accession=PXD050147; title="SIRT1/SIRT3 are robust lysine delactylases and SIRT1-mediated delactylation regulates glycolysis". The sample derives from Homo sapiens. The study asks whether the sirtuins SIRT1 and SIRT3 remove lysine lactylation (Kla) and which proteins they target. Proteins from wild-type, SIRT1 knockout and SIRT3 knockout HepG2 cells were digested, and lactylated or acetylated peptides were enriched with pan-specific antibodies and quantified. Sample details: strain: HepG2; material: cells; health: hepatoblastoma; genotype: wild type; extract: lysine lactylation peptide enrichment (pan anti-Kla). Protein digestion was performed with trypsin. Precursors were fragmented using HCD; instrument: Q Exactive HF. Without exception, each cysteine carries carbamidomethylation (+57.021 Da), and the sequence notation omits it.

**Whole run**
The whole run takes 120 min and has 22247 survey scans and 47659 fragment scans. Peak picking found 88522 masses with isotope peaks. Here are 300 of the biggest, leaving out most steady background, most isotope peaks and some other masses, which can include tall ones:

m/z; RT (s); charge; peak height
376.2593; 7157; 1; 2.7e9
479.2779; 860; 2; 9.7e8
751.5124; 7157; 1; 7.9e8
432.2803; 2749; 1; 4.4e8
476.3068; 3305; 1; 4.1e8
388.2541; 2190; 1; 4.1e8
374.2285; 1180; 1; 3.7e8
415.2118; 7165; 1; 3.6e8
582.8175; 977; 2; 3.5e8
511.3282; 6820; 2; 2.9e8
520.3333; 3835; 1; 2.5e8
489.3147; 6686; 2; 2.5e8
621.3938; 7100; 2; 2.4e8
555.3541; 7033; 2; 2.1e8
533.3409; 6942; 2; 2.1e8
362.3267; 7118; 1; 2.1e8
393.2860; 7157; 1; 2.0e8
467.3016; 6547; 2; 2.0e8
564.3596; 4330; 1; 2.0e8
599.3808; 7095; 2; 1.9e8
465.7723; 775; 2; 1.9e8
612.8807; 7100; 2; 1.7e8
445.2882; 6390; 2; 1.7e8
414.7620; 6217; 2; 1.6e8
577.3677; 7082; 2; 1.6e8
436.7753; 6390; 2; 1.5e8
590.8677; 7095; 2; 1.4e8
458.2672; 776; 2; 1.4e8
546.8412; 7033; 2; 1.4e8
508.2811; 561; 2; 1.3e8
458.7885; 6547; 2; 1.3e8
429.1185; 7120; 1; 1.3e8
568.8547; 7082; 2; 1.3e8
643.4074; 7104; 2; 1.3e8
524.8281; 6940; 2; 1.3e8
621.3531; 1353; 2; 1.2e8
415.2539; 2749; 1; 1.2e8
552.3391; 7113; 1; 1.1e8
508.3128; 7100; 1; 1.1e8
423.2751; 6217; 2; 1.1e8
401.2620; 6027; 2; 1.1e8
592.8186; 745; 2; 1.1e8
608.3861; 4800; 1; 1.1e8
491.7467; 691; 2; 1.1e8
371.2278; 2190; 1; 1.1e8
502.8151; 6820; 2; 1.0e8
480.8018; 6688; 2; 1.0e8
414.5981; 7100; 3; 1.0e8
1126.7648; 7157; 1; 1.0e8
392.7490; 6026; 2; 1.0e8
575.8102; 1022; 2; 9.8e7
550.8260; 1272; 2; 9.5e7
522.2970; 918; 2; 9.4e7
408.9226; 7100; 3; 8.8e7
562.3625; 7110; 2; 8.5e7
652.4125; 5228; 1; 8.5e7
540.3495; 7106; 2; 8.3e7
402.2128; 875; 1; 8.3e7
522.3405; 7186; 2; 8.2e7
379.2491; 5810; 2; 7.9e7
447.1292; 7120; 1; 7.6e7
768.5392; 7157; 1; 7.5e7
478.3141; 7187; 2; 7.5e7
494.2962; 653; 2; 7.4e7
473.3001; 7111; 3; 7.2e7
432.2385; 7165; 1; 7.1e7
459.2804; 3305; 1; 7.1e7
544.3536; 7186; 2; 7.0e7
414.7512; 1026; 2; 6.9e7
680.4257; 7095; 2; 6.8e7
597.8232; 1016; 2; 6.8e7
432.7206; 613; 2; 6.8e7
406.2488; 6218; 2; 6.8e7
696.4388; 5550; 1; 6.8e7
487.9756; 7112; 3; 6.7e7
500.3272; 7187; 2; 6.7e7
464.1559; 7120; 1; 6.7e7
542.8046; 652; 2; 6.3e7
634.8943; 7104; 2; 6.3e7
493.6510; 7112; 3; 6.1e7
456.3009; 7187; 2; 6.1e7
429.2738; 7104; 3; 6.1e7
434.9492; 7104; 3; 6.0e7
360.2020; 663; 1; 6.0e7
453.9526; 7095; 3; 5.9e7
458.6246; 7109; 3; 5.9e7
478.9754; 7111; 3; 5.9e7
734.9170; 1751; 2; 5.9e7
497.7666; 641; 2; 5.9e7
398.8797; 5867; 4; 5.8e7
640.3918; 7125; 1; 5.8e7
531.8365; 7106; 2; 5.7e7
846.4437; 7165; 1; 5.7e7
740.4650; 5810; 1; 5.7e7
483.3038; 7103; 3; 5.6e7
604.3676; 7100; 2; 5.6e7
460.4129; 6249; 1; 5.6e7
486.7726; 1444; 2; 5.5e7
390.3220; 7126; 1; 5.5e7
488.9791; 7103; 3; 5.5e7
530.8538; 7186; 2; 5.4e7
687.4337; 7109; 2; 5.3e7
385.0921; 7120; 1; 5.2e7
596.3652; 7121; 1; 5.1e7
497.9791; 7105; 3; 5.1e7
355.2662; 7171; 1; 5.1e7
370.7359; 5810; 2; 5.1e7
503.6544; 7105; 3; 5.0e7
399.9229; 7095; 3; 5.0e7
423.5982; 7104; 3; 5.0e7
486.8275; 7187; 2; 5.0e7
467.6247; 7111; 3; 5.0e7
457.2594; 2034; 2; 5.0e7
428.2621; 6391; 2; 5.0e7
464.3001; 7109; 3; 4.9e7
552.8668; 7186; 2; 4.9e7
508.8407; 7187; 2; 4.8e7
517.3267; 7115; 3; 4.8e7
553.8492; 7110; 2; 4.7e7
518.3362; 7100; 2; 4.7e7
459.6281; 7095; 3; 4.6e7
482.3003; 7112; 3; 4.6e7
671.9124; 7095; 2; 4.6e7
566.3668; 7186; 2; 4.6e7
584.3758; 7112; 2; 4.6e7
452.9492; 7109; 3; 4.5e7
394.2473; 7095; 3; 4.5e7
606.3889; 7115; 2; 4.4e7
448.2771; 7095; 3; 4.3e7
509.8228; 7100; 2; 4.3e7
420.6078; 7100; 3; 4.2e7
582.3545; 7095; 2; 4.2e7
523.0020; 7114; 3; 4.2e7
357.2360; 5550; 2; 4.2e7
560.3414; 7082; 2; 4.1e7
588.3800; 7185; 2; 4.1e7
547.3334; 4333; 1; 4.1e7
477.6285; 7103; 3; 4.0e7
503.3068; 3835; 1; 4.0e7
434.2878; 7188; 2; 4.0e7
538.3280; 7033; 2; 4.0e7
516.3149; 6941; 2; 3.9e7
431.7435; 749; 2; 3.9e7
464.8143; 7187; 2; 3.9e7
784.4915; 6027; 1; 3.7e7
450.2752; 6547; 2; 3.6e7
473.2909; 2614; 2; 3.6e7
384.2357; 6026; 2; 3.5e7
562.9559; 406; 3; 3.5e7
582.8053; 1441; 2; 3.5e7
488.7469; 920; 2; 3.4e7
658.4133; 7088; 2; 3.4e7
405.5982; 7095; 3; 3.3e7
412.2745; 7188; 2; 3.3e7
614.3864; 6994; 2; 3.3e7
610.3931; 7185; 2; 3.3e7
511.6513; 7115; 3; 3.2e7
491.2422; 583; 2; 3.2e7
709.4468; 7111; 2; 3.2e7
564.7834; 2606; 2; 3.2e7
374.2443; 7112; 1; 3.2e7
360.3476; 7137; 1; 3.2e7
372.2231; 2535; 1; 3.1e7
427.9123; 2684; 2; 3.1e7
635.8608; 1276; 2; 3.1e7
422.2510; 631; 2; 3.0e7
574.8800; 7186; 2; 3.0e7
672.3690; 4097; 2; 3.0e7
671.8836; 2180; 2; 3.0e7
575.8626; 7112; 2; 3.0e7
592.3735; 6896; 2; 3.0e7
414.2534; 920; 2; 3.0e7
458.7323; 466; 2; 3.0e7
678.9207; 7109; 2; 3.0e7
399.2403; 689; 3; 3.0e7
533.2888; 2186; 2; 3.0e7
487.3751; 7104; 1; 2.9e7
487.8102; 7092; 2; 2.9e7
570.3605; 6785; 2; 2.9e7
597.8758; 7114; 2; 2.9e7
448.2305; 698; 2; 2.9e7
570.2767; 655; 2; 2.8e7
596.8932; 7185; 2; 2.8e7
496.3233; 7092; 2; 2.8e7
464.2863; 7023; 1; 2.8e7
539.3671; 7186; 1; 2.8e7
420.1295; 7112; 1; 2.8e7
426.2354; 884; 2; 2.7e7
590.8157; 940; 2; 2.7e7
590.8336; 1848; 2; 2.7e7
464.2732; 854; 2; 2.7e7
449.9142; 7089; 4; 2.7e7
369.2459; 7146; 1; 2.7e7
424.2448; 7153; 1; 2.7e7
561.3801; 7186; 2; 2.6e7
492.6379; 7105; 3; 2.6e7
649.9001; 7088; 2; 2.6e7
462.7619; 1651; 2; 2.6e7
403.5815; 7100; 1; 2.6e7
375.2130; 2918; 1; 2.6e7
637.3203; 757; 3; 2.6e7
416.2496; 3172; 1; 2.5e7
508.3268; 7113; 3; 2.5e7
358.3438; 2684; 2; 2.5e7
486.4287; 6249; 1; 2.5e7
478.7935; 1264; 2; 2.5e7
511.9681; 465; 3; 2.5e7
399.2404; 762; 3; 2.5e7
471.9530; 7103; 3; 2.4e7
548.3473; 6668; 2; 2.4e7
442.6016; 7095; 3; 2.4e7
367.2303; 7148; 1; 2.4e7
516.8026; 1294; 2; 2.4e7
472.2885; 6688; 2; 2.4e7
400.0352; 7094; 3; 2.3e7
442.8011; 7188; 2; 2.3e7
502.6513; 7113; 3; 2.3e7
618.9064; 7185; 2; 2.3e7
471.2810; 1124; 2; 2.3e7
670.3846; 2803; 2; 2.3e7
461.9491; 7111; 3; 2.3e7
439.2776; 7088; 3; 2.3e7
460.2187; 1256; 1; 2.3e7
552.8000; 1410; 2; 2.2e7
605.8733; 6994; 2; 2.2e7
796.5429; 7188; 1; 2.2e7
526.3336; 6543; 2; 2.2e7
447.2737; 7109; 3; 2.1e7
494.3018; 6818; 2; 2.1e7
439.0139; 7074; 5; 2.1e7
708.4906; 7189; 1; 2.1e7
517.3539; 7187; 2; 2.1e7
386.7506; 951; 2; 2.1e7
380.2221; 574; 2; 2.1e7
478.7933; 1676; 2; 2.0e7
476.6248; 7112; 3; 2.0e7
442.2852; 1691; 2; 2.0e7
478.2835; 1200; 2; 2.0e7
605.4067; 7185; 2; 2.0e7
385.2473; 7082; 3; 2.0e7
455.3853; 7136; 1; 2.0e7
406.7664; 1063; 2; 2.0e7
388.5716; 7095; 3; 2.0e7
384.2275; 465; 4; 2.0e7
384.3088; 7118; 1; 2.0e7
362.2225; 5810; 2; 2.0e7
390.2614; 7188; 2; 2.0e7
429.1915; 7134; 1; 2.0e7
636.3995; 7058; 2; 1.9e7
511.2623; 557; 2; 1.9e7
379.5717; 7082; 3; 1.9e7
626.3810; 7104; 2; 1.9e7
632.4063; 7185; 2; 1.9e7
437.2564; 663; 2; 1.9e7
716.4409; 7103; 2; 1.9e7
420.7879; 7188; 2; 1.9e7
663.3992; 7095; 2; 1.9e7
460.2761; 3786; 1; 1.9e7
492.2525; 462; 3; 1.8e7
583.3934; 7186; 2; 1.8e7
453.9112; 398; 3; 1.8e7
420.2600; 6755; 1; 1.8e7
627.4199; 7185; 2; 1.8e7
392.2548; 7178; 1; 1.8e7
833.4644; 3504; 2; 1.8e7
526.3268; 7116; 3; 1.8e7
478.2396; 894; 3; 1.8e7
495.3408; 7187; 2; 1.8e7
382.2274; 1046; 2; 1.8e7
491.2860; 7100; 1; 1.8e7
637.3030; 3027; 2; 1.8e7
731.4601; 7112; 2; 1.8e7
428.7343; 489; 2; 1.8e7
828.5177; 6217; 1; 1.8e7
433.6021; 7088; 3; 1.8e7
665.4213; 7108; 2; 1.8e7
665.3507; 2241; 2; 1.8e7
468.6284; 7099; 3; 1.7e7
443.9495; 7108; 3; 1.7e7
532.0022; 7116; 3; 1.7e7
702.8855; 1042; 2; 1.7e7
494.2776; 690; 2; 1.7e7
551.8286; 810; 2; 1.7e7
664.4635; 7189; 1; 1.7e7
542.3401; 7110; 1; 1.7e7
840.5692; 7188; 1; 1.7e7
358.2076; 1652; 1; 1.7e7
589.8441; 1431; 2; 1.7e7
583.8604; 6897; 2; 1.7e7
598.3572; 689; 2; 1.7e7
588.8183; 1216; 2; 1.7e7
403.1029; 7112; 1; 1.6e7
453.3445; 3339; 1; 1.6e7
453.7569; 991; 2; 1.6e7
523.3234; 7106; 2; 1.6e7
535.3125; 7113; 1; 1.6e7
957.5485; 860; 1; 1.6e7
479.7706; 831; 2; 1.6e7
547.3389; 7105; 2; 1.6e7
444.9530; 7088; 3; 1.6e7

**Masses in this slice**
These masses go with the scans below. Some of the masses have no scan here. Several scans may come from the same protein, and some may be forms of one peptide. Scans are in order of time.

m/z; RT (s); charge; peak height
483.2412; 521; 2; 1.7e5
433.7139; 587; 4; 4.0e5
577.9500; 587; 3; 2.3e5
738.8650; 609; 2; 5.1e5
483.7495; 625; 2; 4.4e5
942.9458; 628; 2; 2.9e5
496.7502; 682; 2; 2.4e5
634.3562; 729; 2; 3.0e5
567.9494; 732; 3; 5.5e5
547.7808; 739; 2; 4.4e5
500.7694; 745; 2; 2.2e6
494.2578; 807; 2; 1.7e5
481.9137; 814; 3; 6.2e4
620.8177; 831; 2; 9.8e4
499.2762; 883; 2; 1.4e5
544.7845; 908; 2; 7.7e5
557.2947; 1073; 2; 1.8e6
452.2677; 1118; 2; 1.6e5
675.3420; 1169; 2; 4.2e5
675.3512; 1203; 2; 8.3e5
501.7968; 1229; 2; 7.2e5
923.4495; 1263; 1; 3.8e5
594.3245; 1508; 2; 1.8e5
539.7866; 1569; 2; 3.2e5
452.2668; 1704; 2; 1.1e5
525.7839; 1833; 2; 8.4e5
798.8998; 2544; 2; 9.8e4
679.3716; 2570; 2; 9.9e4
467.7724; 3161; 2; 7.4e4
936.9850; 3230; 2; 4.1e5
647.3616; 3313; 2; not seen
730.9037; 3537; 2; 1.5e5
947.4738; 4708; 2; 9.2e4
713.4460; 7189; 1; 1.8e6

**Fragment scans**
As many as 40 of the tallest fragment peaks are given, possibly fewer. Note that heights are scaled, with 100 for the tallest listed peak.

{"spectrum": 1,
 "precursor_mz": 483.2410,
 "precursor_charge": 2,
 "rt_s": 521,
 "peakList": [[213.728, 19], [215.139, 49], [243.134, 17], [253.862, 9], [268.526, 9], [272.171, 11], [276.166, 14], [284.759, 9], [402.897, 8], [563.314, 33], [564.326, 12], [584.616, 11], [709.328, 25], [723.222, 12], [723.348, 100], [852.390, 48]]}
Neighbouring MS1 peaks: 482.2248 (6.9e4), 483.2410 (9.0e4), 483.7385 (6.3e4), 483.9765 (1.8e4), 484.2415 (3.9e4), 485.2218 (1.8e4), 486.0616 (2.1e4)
Fragment assignments: 276.166 y2 +TR; 563.314 y4 +SK(lac); 723.348 y5 +C; 852.390 y6 +E; 243.134 b2 +IE; 215.139 a2
Match: IECSK(lac)TR 90%
Protein: ESF1 homolog (ESF1, Q9H501)

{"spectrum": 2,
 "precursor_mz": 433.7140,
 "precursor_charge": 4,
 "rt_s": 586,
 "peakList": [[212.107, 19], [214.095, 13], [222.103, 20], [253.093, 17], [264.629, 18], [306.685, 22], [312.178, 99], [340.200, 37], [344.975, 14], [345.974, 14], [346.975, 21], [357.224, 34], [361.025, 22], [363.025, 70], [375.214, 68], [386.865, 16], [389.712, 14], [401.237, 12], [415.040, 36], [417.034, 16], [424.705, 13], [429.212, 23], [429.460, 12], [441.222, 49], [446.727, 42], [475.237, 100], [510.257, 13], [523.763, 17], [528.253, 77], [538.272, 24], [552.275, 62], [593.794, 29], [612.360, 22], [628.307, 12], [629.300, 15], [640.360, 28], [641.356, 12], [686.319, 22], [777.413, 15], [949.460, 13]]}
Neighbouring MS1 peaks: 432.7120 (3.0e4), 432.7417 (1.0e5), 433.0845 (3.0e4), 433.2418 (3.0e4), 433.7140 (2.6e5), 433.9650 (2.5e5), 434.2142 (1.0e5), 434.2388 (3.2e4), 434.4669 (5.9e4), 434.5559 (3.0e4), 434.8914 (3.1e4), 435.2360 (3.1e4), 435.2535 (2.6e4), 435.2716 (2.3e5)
Fragment assignments: 312.178 y2 +HR; 441.222 y3 +E; 528.253 y4 +S; 264.629 y4²⁺; 629.300 y5 +T; 686.319 y6 +G; 357.224 b2 +K(lac)R; 640.360 b4 +PW; 777.413 b5 +H; 446.727 b6²⁺ +D; 949.460 b7 +G; 475.237 b7²⁺; 523.763 b8²⁺ +P; 552.275 b9²⁺ +G; 212.107 y3-H2O²⁺; 340.200 b2-NH3; 593.794 b10-H2O²⁺; 612.360 a4; 429.212 prec-H2O⁴⁺; 429.460 prec-NH3⁴⁺; 253.093 HD internal
Match: K(lac)RPWHDGPGTSEHR 85%; alternatively something else 15%
Protein: pre-mRNA 3' end processing protein WDR33 (WDR33, Q9C0J8)

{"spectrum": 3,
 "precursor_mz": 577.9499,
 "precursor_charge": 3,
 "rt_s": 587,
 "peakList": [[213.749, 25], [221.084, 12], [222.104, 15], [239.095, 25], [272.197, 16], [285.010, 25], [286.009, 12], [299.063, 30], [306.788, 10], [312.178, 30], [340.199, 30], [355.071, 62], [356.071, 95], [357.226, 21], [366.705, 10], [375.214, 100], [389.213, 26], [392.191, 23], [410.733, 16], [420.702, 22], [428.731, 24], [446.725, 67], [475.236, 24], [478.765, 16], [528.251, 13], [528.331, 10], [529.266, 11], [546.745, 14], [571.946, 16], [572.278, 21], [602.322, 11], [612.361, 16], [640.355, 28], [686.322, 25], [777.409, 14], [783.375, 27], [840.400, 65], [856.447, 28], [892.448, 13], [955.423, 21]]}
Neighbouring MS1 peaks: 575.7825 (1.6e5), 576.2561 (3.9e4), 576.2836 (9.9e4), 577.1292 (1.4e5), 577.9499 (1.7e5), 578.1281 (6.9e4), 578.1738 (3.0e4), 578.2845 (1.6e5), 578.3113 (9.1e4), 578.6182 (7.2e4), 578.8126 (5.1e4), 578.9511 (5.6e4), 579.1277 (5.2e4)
Same neutral mass as scan 2, in a different charge state and at about the same time. Recurring here: that scan's b2, b4, b5, b6²⁺, b7²⁺, y2, y4 and y6.
Fragment assignments: 312.178 y2 +HR; 528.251 y4 +SE; 686.322 y6 +GT; 783.375 y7 +P; 392.191 y7²⁺; 840.400 y8 +G; 420.702 y8²⁺; 955.423 y9 +D; 546.745 y10²⁺ +H; 357.226 b2 +K(lac)R; 640.355 b4 +PW; 777.409 b5 +H; 389.213 b5²⁺; 892.448 b6 +D; 446.725 b6²⁺; 475.236 b7²⁺ +G; 340.199 b2-NH3; 612.361 a4; 571.946 prec-H2O³⁺; 572.278 prec-NH3³⁺
Match: K(lac)RPWHDGPGTSEHR 90%
Protein: pre-mRNA 3' end processing protein WDR33 (WDR33, Q9C0J8)

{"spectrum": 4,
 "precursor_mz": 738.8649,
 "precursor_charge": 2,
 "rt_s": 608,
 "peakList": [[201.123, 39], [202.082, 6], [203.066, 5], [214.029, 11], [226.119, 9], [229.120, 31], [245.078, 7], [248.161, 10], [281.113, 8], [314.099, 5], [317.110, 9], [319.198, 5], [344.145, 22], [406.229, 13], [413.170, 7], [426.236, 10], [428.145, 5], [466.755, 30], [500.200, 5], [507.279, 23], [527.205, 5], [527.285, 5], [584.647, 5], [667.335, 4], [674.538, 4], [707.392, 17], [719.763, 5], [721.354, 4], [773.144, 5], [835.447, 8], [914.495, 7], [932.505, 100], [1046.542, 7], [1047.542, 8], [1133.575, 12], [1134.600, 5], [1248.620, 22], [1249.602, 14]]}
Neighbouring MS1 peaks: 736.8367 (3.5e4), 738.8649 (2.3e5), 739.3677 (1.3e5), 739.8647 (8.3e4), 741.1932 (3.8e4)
Fragment assignments: 248.161 y2 +TK; 319.198 y3 +A; 406.229 y4 +S; 507.279 y5 +T; 707.392 y6 +K(lac); 835.447 y7 +Q; 932.505 y8 +P; 466.755 y8²⁺; 1046.542 y9 +N; 1133.575 y10 +S; 1248.620 y11 +D; 229.120 b2 +VE; 344.145 b3 +D; 914.495 y8-H2O; 413.170 b4-H2O; 527.205 b5-H2O; 201.123 a2; 202.082 SN internal; 203.066 DS internal; 226.119 PQ internal; 245.078 ED internal; 317.110 DSN internal; 426.236 PQK(lac) internal; 527.285 PQK(lac)T internal; 1047.542 y9 M+1
Match: VEDSNPQK(lac)TSATK 90%
Protein: Thymocyte nuclear protein 1 (THYN1, Q9P016)

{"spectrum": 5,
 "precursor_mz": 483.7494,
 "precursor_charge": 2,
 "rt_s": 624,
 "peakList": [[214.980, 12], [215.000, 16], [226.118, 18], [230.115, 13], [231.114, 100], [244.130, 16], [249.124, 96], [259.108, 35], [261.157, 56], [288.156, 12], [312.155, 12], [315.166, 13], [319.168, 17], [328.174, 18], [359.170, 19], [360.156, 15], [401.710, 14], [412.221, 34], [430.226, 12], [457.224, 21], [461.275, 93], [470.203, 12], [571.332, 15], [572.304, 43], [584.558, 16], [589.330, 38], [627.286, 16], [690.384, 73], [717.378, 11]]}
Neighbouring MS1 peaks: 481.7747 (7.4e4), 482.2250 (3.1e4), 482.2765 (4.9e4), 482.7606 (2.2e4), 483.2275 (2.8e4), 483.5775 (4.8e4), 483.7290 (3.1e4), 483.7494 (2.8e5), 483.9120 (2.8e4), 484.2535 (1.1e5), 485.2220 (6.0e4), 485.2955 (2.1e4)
Fragment assignments: 261.157 y2 +NK; 461.275 y3 +K(lac); 589.330 y4 +Q; 690.384 y5 +T; 244.130 y2-NH3; 572.304 y4-NH3; 259.108 b2-H2O; 360.156 b3-H2O; 249.124 a2; 230.115 TQ internal; 315.166 K(lac)N internal
Match: EFTQK(lac)NK 90%
Protein: ESF1 homolog (ESF1, Q9H501)

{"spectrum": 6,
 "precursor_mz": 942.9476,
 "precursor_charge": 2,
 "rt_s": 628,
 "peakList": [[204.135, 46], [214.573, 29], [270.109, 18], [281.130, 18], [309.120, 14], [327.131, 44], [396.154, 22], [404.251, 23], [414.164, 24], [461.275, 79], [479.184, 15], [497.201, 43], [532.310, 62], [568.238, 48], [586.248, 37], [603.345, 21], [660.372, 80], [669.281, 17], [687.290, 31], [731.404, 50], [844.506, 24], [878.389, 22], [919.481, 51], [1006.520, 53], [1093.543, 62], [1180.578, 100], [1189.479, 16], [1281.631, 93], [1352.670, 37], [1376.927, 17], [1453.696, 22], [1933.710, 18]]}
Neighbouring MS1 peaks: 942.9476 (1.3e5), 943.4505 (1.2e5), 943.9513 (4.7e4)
Fragment assignments: 204.135 y2 +GK; 404.251 y3 +K(lac); 461.275 y4 +G; 532.310 y5 +A; 603.345 y6 +A; 660.372 y7 +G; 731.404 y8 +A; 919.481 y10 +ST; 1006.520 y11 +S; 1093.543 y12 +S; 1180.578 y13 +S; 1281.631 y14 +T; 1352.670 y15 +A; 1453.696 y16 +T; 270.109 b3-H2O; 327.131 b4-H2O; 414.164 b5-H2O; 586.248 b7-H2O; 687.290 b8-H2O
Match: EGTGSTATSSSSTAGAAGK(lac)GK 90%
Protein: Eukaryotic translation initiation factor 3 subunit H (EIF3H, O15372)

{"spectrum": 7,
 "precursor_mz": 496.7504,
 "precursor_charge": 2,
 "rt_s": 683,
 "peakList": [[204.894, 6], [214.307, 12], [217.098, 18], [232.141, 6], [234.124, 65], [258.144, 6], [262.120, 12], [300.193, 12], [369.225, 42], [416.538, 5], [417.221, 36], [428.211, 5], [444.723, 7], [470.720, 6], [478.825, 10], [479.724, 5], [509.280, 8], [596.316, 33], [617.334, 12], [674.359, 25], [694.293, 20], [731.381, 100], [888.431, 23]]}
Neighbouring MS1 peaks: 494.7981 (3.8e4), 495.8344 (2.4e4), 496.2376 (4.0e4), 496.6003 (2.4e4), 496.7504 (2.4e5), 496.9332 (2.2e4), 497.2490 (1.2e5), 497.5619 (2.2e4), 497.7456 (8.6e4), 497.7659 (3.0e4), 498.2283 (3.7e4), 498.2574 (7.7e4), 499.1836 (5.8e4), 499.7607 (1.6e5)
Fragment assignments: 232.141 y2 +GR; 417.221 y4 +GQ; 617.334 y5 +K(lac); 674.359 y6 +G; 731.381 y7 +G; 262.120 b2 +NF; 234.124 a2; 258.144 GK(lac) internal
Match: NFGGK(lac)GQGR 90%
Protein: U7 snRNA-associated Sm-like protein LSm10 (LSM10, Q969L4)

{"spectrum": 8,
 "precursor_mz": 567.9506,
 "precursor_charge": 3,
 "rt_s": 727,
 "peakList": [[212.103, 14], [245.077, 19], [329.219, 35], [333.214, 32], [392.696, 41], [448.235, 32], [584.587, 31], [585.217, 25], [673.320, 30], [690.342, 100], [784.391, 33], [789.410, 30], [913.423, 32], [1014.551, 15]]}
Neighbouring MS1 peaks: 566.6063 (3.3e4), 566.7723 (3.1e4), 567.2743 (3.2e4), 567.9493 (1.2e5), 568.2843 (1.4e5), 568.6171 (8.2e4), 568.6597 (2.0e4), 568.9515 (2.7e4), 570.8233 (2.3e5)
Fragment assignments: 333.214 y3 +SVK; 690.342 y6 +NQD; 789.410 y7 +V; 329.219 b2 +KK(lac); 784.391 b6; 392.696 b6²⁺; 913.423 b7 +E; 673.320 y6-NH3; 212.103 PN internal; 245.077 ED internal; 585.217 PNEDE internal
Match: KK(lac)PNEDEVNQDSVK 25%; alternatively K(lac)KPNEDEVNQDSVK 15%; alternatively something else 60%
Protein: Uncharacterized protein KIAA1143 (KIAA1143, Q96AT1), if the peptide is right

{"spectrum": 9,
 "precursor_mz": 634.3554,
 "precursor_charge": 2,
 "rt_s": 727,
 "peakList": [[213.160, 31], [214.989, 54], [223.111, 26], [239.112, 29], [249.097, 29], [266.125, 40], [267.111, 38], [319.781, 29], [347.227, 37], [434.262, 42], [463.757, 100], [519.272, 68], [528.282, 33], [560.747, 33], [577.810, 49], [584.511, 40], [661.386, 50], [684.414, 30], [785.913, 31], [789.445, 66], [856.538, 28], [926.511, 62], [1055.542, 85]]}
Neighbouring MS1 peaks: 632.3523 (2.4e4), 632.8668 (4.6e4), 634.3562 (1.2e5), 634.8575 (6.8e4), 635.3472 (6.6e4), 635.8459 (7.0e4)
Fragment assignments: 347.227 y2 +K(lac)K; 434.262 y3 +S; 661.386 y5 +NL; 789.445 y6 +Q; 926.511 y7 +H; 463.757 y7²⁺; 1055.542 y8 +E; 528.282 y8²⁺; 577.810 y9²⁺ +V; 213.160 b2 +IV; 519.272 y8-H2O²⁺; 239.112 EH-CO internal; 249.097 EH-H2O internal; 266.125 HQ internal; 267.111 EH internal
Match: IVEHQNLSK(lac)K 75%; alternatively IVEHQNLSKK(lac) 15%
Protein: ESF1 homolog (ESF1, Q9H501)

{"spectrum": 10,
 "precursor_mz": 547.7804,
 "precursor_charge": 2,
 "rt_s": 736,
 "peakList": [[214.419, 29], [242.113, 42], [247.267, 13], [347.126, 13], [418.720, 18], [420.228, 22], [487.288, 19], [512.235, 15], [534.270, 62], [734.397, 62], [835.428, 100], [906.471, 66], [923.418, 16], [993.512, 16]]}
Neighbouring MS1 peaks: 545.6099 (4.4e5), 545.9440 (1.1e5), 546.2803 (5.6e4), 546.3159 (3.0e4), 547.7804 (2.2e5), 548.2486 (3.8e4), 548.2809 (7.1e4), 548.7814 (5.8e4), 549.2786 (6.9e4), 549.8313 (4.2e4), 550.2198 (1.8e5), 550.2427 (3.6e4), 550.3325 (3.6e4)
Fragment assignments: 420.228 y3 +CLK; 534.270 y4 +N; 734.397 y5 +K(lac); 835.428 y6 +T; 906.471 y7 +A; 993.512 y8 +S; 242.113 b3-H2O
Match: TSATK(lac)NCLK 90%
Protein: Thymocyte nuclear protein 1 (THYN1, Q9P016)

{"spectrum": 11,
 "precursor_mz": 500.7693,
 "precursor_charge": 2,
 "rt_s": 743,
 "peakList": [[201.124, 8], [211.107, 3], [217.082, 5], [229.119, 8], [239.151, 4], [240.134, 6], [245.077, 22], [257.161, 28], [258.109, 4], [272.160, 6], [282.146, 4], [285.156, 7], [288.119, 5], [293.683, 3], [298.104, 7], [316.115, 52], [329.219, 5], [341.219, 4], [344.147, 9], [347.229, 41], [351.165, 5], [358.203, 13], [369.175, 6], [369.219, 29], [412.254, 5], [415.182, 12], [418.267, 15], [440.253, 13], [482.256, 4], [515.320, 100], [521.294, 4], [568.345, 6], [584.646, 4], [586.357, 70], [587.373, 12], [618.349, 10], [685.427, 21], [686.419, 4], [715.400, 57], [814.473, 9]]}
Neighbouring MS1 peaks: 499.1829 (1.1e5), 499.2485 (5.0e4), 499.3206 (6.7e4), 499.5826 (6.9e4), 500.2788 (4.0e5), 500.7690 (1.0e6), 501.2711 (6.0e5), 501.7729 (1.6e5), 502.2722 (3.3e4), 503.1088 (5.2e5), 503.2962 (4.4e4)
Fragment assignments: 347.229 y2 +K(lac)K; 418.267 y3 +A; 515.320 y4 +P; 586.357 y5 +A; 293.683 y5²⁺; 685.427 y6 +V; 814.473 y7 +E; 316.115 b3 +ADE; 415.182 b4 +V; 329.219 y2-H2O; 298.104 b3-H2O; 288.119 a3; 201.124 EV-CO internal; 211.107 EV-H2O internal; 217.082 DE-CO internal; 229.119 EV internal; 240.134 APA internal; 245.077 DE internal; 272.160 AK(lac) internal; 344.147 DEV internal; 440.253 APAK(lac) internal
Match: ADEVAPAK(lac)K 60%; alternatively ADEVAPAKK(lac) 15%; alternatively something else 25%
Protein: ATP-citrate synthase (ACLY, P53396), if the peptide is right

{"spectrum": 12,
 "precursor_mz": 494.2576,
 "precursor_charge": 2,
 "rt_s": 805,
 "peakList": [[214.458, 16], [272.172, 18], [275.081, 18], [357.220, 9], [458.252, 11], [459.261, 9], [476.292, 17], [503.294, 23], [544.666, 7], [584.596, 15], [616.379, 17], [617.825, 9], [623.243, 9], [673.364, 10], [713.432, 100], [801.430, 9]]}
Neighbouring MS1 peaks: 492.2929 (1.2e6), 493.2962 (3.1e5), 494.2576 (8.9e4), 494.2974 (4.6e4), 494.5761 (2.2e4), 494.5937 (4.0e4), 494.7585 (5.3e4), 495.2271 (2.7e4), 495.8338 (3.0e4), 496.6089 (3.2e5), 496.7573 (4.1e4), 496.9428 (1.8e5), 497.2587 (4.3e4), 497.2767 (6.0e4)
Fragment assignments: 503.294 y3 +QK(lac)R; 616.379 y4 +I; 713.432 y5 +P; 357.220 y5²⁺; 275.081 b2 +NC
Match: NCPIQK(lac)R 90%
Protein: Histone-lysine N-methyltransferase SETD5 (SETD5, Q9C0A6)

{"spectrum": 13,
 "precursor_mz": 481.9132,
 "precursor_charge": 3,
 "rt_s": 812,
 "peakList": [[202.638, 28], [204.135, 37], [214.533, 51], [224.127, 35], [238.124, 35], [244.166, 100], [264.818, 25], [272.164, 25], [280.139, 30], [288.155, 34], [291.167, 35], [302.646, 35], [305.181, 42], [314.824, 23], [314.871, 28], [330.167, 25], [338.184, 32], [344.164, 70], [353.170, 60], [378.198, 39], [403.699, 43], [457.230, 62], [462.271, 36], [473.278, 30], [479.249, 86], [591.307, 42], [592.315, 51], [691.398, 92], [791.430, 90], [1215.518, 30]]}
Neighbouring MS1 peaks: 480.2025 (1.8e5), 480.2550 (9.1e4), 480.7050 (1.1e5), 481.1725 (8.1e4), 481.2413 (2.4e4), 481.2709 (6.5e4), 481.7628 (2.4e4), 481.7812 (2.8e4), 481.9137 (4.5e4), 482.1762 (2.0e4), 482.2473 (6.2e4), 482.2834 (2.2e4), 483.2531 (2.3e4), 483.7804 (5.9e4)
Fragment assignments: 204.135 y2 +GK; 291.167 y3 +S; 378.198 y4 +S; 479.249 y5 +T; 338.184 b2 +HK(lac); 238.124 b3²⁺ +H; 302.646 b4²⁺ +E; 353.170 b5²⁺ +T; 288.155 y6-NH3²⁺; 457.230 b3-H2O; 344.164 b5-H2O²⁺
Match: HK(lac)HETFITSSGK 85%; alternatively something else 15%
Protein: Protein virilizer homolog (VIRMA, Q69YN4)

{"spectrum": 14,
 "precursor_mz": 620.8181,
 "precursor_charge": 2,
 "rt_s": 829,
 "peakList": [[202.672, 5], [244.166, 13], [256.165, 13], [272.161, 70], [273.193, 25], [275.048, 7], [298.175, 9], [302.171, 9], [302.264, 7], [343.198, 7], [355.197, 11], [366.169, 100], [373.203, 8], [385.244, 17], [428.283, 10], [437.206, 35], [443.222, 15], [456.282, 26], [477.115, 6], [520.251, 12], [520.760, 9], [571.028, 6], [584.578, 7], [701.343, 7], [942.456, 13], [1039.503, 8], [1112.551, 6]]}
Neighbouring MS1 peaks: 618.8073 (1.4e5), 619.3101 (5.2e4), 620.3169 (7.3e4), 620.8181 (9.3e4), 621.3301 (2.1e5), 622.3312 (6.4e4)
Fragment assignments: 244.166 y2 +PK; 701.343 y7; 443.222 y9²⁺ +PS; 942.456 y10 +G; 1039.503 y11 +P; 520.251 y11²⁺; 298.175 b2 +K(lac)P; 355.197 b3 +G
Match: K(lac)PGPSGPSESPK at M+1 40%; alternatively something else 60%
Protein: Chromosome alignment-maintaining phosphoprotein 1 (CHAMP1, Q96JM3), if the peptide is right

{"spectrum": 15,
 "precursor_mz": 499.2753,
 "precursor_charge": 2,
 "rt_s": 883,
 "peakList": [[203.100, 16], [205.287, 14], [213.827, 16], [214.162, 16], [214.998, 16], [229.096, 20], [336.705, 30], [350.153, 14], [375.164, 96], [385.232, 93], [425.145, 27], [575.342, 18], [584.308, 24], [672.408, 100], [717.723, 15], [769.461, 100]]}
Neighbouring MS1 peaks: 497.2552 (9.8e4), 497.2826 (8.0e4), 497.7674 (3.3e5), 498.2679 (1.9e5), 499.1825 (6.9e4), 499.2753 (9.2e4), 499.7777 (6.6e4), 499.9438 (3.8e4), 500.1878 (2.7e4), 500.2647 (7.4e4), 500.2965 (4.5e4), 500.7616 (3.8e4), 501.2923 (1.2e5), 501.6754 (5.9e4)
Fragment assignments: 575.342 y4; 672.408 y5 +P; 336.705 y5²⁺; 769.461 y6 +P; 385.232 y6²⁺; 229.096 b2 +NN
Match: NNPPLK(lac)SR 40%; alternatively something else 60%
Protein: Oxysterol-binding protein-related protein 11 (OSBPL11, Q9BXB4), if the peptide is right

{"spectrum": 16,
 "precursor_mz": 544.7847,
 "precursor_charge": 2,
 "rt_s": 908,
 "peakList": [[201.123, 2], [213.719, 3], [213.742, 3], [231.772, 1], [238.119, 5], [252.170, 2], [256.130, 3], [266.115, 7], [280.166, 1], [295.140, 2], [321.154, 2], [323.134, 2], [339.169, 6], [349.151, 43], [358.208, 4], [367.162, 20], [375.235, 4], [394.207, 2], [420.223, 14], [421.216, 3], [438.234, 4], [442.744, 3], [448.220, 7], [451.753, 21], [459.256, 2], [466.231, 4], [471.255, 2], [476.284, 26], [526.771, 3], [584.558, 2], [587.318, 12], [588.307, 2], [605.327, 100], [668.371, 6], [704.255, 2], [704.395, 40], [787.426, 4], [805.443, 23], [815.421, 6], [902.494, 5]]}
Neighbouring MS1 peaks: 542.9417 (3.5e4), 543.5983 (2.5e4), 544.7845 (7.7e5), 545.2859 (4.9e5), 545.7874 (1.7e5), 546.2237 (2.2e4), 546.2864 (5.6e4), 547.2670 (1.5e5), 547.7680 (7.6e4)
Fragment assignments: 375.235 y2 +K(lac)R; 476.284 y3 +T; 605.327 y4 +E; 704.395 y5 +V; 805.443 y6 +T; 902.494 y7 +P; 451.753 y7²⁺; 358.208 y2-NH3; 459.256 y3-NH3; 587.318 y4-H2O; 787.426 y6-H2O; 442.744 y7-H2O²⁺; 471.255 y8-H2O²⁺; 266.115 b3-H2O; 367.162 b4-H2O; 466.231 b5-H2O; 256.130 a3; 201.123 TV internal
Match: EGPTVETK(lac)R 90%
Protein: Uncharacterized protein KIAA1143 (KIAA1143, Q96AT1)

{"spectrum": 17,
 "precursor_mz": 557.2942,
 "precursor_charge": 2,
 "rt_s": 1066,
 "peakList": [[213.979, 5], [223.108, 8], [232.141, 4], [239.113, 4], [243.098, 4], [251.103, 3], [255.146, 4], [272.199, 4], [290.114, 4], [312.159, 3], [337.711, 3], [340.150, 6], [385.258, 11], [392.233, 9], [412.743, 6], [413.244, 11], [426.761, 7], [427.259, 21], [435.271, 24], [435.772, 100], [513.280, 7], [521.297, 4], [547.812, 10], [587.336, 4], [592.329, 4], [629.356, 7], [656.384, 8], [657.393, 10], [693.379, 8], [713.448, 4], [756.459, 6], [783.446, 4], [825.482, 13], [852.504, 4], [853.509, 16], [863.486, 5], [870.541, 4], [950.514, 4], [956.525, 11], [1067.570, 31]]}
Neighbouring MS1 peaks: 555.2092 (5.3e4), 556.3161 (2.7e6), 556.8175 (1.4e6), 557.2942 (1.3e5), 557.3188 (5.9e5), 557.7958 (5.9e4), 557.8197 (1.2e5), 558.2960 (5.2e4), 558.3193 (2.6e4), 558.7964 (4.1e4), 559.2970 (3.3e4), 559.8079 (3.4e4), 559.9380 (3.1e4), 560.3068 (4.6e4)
Fragment assignments: 521.297 y4; 592.329 y5 +A; 693.379 y6 +T; 863.486 y8 +GL; 950.514 y9 +S; 251.103 b2 +YS; 290.114 b3-H2O; 223.108 a2
Match: YSGLTASSK(lac)K 35%; alternatively something else 65%
Protein: Uncharacterized protein KIAA1143 (KIAA1143, Q96AT1), if the peptide is right

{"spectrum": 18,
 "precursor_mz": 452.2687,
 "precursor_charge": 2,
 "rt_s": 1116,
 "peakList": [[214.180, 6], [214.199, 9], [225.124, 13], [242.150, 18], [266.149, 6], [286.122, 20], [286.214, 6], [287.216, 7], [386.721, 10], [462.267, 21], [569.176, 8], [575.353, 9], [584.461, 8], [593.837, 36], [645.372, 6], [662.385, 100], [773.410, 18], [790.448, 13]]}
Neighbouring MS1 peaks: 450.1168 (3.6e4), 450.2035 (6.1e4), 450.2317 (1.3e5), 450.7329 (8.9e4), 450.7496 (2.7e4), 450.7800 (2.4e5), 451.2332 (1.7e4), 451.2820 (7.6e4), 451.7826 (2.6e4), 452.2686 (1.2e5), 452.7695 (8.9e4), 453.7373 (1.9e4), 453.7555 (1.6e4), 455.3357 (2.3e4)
Fragment assignments: 462.267 y3 +SK(lac)R; 575.353 y4 +L; 662.385 y5 +S; 790.448 y6 +Q; 242.150 b2 +LQ; 773.410 y6-NH3; 386.721 y6-H2O²⁺; 225.124 b2-NH3
Match: LQSLSK(lac)R 75%; alternatively something else 25%
Protein: Oxysterol-binding protein-related protein 11 (OSBPL11, Q9BXB4) (or a close relative), if the peptide is right

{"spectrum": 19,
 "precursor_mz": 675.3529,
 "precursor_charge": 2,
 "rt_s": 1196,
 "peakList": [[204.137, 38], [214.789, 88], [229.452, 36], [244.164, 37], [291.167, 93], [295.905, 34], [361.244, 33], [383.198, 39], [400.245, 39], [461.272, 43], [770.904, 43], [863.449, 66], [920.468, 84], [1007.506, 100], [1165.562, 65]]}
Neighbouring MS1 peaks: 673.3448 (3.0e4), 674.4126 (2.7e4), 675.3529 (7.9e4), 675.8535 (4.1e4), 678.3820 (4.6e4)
Fragment assignments: 204.137 y2 +GK; 291.167 y3 +S; 461.272 y5 +GL; 863.449 y8 +SDK(lac); 920.468 y9 +G; 1007.506 y10 +S; 1165.562 y12 +GT
Match: LAGTSGSDK(lac)GLSGK 90%
Protein: Thymocyte nuclear protein 1 (THYN1, Q9P016)

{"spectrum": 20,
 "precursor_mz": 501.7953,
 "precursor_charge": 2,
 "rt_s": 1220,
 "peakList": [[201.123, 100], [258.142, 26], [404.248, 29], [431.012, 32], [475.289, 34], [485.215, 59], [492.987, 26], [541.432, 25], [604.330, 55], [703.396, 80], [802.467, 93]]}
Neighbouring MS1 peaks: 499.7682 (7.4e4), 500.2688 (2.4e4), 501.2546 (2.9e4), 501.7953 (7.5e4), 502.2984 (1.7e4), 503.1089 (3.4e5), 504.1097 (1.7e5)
Fragment assignments: 404.248 y3 +GK(lac)K; 475.289 y4 +A; 604.330 y5 +E; 703.396 y6 +V; 802.467 y7 +V; 201.123 b2 +TV; 258.142 GK(lac) internal
Match: TVVVEAGK(lac)K 85%; alternatively TVVVEAGKK(lac) 5%
Protein: TOX high mobility group box family member 4 (TOX4, O94842)

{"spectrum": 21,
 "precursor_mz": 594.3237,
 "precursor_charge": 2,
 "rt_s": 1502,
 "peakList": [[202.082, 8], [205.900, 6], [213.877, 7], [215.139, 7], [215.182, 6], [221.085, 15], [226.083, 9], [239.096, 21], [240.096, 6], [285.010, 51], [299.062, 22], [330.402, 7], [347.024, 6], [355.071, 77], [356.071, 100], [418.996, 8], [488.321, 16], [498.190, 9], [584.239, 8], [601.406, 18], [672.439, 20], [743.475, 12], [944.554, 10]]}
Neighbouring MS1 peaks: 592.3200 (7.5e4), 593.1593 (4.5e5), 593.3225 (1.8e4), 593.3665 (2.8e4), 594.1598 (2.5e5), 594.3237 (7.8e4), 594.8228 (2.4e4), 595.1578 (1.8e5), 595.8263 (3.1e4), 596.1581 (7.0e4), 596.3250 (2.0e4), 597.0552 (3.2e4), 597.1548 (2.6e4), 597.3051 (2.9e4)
Fragment assignments: 488.321 y3 +IK(lac)R; 601.406 y4 +I; 672.439 y5 +A; 743.475 y6 +A; 944.554 y8 +SN; 226.083 b2-H2O; 498.190 b5-H2O
Match: ENSNAAIIK(lac)R 85%; alternatively something else 15%
Protein: General transcription factor IIH subunit 1 (GTF2H1, P32780)

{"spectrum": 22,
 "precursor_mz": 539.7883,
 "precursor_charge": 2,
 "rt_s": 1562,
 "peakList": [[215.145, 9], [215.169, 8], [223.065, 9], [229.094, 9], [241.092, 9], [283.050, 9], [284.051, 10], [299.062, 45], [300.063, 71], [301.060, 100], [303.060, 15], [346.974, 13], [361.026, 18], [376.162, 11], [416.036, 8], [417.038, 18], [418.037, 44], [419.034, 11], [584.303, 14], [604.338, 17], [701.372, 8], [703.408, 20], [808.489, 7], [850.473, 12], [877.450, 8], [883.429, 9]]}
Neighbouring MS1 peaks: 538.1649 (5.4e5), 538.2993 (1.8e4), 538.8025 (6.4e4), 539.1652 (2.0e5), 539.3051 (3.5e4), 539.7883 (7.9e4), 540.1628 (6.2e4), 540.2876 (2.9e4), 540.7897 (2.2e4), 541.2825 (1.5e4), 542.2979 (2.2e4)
Fragment assignments: 604.338 y5; 703.408 y6 +V; 850.473 y7 +F; 229.094 b2 +NN; 376.162 b3 +F
Match: NNFVAK(lac)ASR 30%; alternatively something else 70%
Protein: Zinc finger protein 462 (ZNF462, Q96JM2), if the peptide is right

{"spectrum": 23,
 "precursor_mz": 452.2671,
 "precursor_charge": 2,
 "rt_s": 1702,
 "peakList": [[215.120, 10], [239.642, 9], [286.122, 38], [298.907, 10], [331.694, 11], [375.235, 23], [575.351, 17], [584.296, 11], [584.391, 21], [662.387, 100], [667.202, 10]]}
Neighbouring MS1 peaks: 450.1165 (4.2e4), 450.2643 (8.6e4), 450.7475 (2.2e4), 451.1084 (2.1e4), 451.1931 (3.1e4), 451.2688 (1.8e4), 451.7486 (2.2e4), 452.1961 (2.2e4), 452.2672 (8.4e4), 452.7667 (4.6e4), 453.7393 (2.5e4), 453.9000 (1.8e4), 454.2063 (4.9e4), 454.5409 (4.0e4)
Fragment assignments: 375.235 y2 +K(lac)R; 575.351 y4 +LS; 662.387 y5 +S; 331.694 y5²⁺
Match: LQSLSK(lac)R 70%; alternatively something else 30%
Protein: Oxysterol-binding protein-related protein 11 (OSBPL11, Q9BXB4) (or a close relative), if the peptide is right

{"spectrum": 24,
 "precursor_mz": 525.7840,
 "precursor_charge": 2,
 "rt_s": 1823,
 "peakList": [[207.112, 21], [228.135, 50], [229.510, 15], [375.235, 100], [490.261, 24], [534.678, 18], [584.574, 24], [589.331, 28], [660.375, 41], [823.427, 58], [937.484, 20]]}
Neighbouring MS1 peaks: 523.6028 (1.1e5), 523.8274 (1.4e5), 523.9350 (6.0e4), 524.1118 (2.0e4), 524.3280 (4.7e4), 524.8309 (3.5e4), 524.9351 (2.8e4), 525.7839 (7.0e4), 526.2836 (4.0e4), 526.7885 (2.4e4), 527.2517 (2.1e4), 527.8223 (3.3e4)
Fragment assignments: 375.235 y2 +K(lac)R; 490.261 y3 +D; 589.331 y4 +V; 660.375 y5 +A; 823.427 y6 +Y; 937.484 y7 +N; 228.135 b2 +LN
Match: LNYAVDK(lac)R 90%
Protein: ESF1 homolog (ESF1, Q9H501)

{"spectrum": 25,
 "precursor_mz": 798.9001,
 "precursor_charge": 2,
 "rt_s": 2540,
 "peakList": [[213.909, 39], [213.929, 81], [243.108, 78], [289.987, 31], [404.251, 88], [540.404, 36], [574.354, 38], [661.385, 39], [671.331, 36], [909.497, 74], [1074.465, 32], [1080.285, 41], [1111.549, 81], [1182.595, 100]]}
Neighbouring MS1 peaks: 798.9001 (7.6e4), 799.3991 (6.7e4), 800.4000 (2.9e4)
Fragment assignments: 404.251 y3 +GK(lac)K; 574.354 y5 +GI; 661.385 y6 +S; 909.497 y8 +TF; 1111.549 y10 +SD; 1182.595 y11 +A; 243.108 NQ internal
Match: TANQASDTFSGIGK(lac)K 35%; alternatively something else 65%
Protein: Adipogenesis regulatory factor (ADIRF, Q15847), if the peptide is right

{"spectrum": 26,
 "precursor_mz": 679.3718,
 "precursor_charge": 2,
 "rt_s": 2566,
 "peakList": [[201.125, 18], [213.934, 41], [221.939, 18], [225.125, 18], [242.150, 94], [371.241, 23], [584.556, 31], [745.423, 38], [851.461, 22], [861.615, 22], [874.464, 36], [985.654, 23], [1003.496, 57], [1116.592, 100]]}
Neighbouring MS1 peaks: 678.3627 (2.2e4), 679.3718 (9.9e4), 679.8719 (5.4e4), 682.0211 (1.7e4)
Fragment assignments: 371.241 y3 +PVR; 745.423 y6 +SSK(lac); 874.464 y7 +E; 1003.496 y8 +E; 1116.592 y9 +I; 242.150 b2 +LQ; 225.125 b2-NH3
Match: LQIEESSK(lac)PVR 70%; alternatively something else 30%
Protein: General transcription factor IIF subunit 2 (GTF2F2, P13984), if the peptide is right

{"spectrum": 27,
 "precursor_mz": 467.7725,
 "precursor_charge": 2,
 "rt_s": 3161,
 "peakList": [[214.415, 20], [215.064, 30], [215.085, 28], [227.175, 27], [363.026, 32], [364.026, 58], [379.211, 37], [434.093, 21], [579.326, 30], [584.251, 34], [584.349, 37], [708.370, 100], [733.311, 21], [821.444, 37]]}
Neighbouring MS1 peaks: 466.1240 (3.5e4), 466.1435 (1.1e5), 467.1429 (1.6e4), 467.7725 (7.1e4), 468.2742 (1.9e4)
Fragment assignments: 379.211 y3 +FGR; 579.326 y4 +K(lac); 708.370 y5 +E; 821.444 y6 +L; 227.175 b2 +LL
Match: LLEK(lac)FGR 60%; alternatively ILEEFRK 20%; alternatively LLLTDFGR 5%
Protein: LIM domain-containing protein ajuba (AJUBA, Q96IF1), if the peptide is right

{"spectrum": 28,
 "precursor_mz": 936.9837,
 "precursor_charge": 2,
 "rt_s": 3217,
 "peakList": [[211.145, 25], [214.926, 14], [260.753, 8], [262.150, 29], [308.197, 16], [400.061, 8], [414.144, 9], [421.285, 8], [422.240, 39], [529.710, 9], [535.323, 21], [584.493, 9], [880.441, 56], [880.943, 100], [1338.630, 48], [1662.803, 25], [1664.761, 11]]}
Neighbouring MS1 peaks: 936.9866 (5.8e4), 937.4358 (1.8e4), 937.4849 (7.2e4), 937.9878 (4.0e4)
Fragment assignments: 262.150 y2 +SR; 1338.630 y13; 1662.803 y16 +PLN; 880.441 y17²⁺ +P; 211.145 b2 +IP; 308.197 b3 +P; 421.285 b4 +L; 535.323 b5 +N; 422.240 PPLN internal; 880.943 y17²⁺ M+1
Match: IPPLNPGQGPGPNK(lac)GDSR 30%; alternatively something else 70%
Protein: pre-mRNA 3' end processing protein WDR33 (WDR33, Q9C0J8), if the peptide is right

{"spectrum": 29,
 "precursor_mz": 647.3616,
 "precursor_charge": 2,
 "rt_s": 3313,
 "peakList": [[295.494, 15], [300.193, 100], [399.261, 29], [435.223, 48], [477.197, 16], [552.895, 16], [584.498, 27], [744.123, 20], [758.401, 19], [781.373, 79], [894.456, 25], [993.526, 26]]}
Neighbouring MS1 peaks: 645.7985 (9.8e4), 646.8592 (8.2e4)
Fragment assignments: 781.373 y7; 894.456 y8 +L; 993.526 y9 +V; 300.193 b2 +VK(lac); 399.261 b3 +V; 477.197 PTYD internal
Match: VK(lac)VLPTYDASK at M+1 40%; alternatively something else 60%
Protein: Filamin-B (FLNB, O75369), if the peptide is right

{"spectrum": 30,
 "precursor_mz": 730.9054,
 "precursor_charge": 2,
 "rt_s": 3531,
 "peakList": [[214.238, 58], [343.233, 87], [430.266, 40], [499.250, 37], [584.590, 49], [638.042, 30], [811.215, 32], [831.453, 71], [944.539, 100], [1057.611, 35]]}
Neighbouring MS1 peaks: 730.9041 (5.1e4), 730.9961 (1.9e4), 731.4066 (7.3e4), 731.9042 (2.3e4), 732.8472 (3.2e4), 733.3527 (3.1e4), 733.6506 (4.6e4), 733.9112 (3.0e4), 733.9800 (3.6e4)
Fragment assignments: 343.233 y3 +PVK; 430.266 y4 +S; 831.453 y7 +NK(lac)S; 944.539 y8 +L; 499.250 b6-H2O
Match: TGASSLLNK(lac)SSPVK 40%; alternatively something else 60%
Protein: Germinal-center associated nuclear protein (MCM3AP, O60318), if the peptide is right

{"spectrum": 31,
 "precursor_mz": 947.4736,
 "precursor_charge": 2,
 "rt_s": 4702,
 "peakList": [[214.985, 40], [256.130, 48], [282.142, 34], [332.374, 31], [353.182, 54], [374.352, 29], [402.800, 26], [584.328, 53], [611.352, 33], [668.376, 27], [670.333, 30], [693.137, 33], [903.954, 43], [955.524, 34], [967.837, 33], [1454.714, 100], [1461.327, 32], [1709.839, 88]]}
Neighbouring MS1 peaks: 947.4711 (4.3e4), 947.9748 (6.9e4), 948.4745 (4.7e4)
Fragment assignments: 611.352 y5; 668.376 y6 +G; 955.524 y8 +K(lac)S; 1454.714 y12; 1709.839 y15 +PAS; 903.954 y16²⁺ +P; 282.142 b3 +SPP; 353.182 b4 +A; 670.333 y11-H2O²⁺; 256.130 PAS internal
Match: SPPASPESWK(lac)SGPPELR 85%; alternatively something else 15%
Protein: Chromosome alignment-maintaining phosphoprotein 1 (CHAMP1, Q96JM3)

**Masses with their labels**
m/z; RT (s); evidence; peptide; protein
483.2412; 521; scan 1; IECSK(lac)TR; ESF1
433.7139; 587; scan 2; K(lac)RPWHDGPGTSEHR; WDR33
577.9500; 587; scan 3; K(lac)RPWHDGPGTSEHR; WDR33
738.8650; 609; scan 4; VEDSNPQK(lac)TSATK; THYN1
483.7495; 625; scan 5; EFTQK(lac)NK; ESF1
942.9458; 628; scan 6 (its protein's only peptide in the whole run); EGTGSTATSSSSTAGAAGK(lac)GK; EIF3H (rests on one peptide)
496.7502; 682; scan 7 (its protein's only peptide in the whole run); NFGGK(lac)GQGR; LSM10 (rests on one peptide)
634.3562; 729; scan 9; IVEHQNLSK(lac)K (site uncertain); ESF1
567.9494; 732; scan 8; KK(lac)PNEDEVNQDSVK (only a guess); KIAA1143, if the peptide is right
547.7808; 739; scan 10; TSATK(lac)NCLK; THYN1
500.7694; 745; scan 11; ADEVAPAK(lac)K (uncertain); ACLY, if the peptide is right
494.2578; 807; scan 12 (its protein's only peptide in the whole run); NCPIQK(lac)R; SETD5 (rests on one peptide)
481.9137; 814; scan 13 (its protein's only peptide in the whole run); HK(lac)HETFITSSGK; VIRMA (rests on one peptide)
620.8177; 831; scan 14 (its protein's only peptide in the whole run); K(lac)PGPSGPSESPK at M+1 (only a guess); CHAMP1, if the peptide is right (rests on one peptide)
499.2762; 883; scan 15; NNPPLK(lac)SR (only a guess); OSBPL11, if the peptide is right
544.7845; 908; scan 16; EGPTVETK(lac)R; KIAA1143
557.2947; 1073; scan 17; YSGLTASSK(lac)K (only a guess); KIAA1143, if the peptide is right
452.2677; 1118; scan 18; LQSLSK(lac)R (uncertain); OSBPL11 (or a close relative), if the peptide is right
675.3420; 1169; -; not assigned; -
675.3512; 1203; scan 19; LAGTSGSDK(lac)GLSGK; THYN1
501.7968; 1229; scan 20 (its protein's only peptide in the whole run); TVVVEAGK(lac)K (site uncertain); TOX4 (rests on one peptide)
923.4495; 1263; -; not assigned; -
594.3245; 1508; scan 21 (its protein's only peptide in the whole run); ENSNAAIIK(lac)R; GTF2H1 (rests on one peptide)
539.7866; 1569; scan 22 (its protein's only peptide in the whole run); NNFVAK(lac)ASR (only a guess); ZNF462, if the peptide is right (rests on one peptide)
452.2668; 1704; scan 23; LQSLSK(lac)R (uncertain); OSBPL11 (or a close relative), if the peptide is right
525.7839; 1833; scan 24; LNYAVDK(lac)R; ESF1
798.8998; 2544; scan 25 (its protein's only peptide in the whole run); TANQASDTFSGIGK(lac)K (only a guess); ADIRF, if the peptide is right (rests on one peptide)
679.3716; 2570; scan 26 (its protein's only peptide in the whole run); LQIEESSK(lac)PVR (uncertain); GTF2F2, if the peptide is right (rests on one peptide)
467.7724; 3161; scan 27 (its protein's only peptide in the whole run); LLEK(lac)FGR (uncertain); AJUBA, if the peptide is right (rests on one peptide)
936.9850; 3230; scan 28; IPPLNPGQGPGPNK(lac)GDSR (only a guess); WDR33, if the peptide is right
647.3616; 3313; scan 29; VK(lac)VLPTYDASK at M+1 (only a guess); FLNB, if the peptide is right
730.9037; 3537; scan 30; TGASSLLNK(lac)SSPVK (only a guess); MCM3AP, if the peptide is right
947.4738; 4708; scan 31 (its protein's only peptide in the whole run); SPPASPESWK(lac)SGPPELR; CHAMP1 (rests on one peptide)
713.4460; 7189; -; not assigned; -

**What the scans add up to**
- Scans 1, 5, 9 and 24: 4 peptides of ESF1 homolog (ESF1, Q9H501). These scans cover residues 49-56, 160-166, 201-207 and 728-737 of its 851 residues.
- Scans 4, 10 and 19: 3 peptides of Thymocyte nuclear protein 1 (THYN1, Q9P016). These scans cover residues 8-21 and 35-51 of its 225 residues.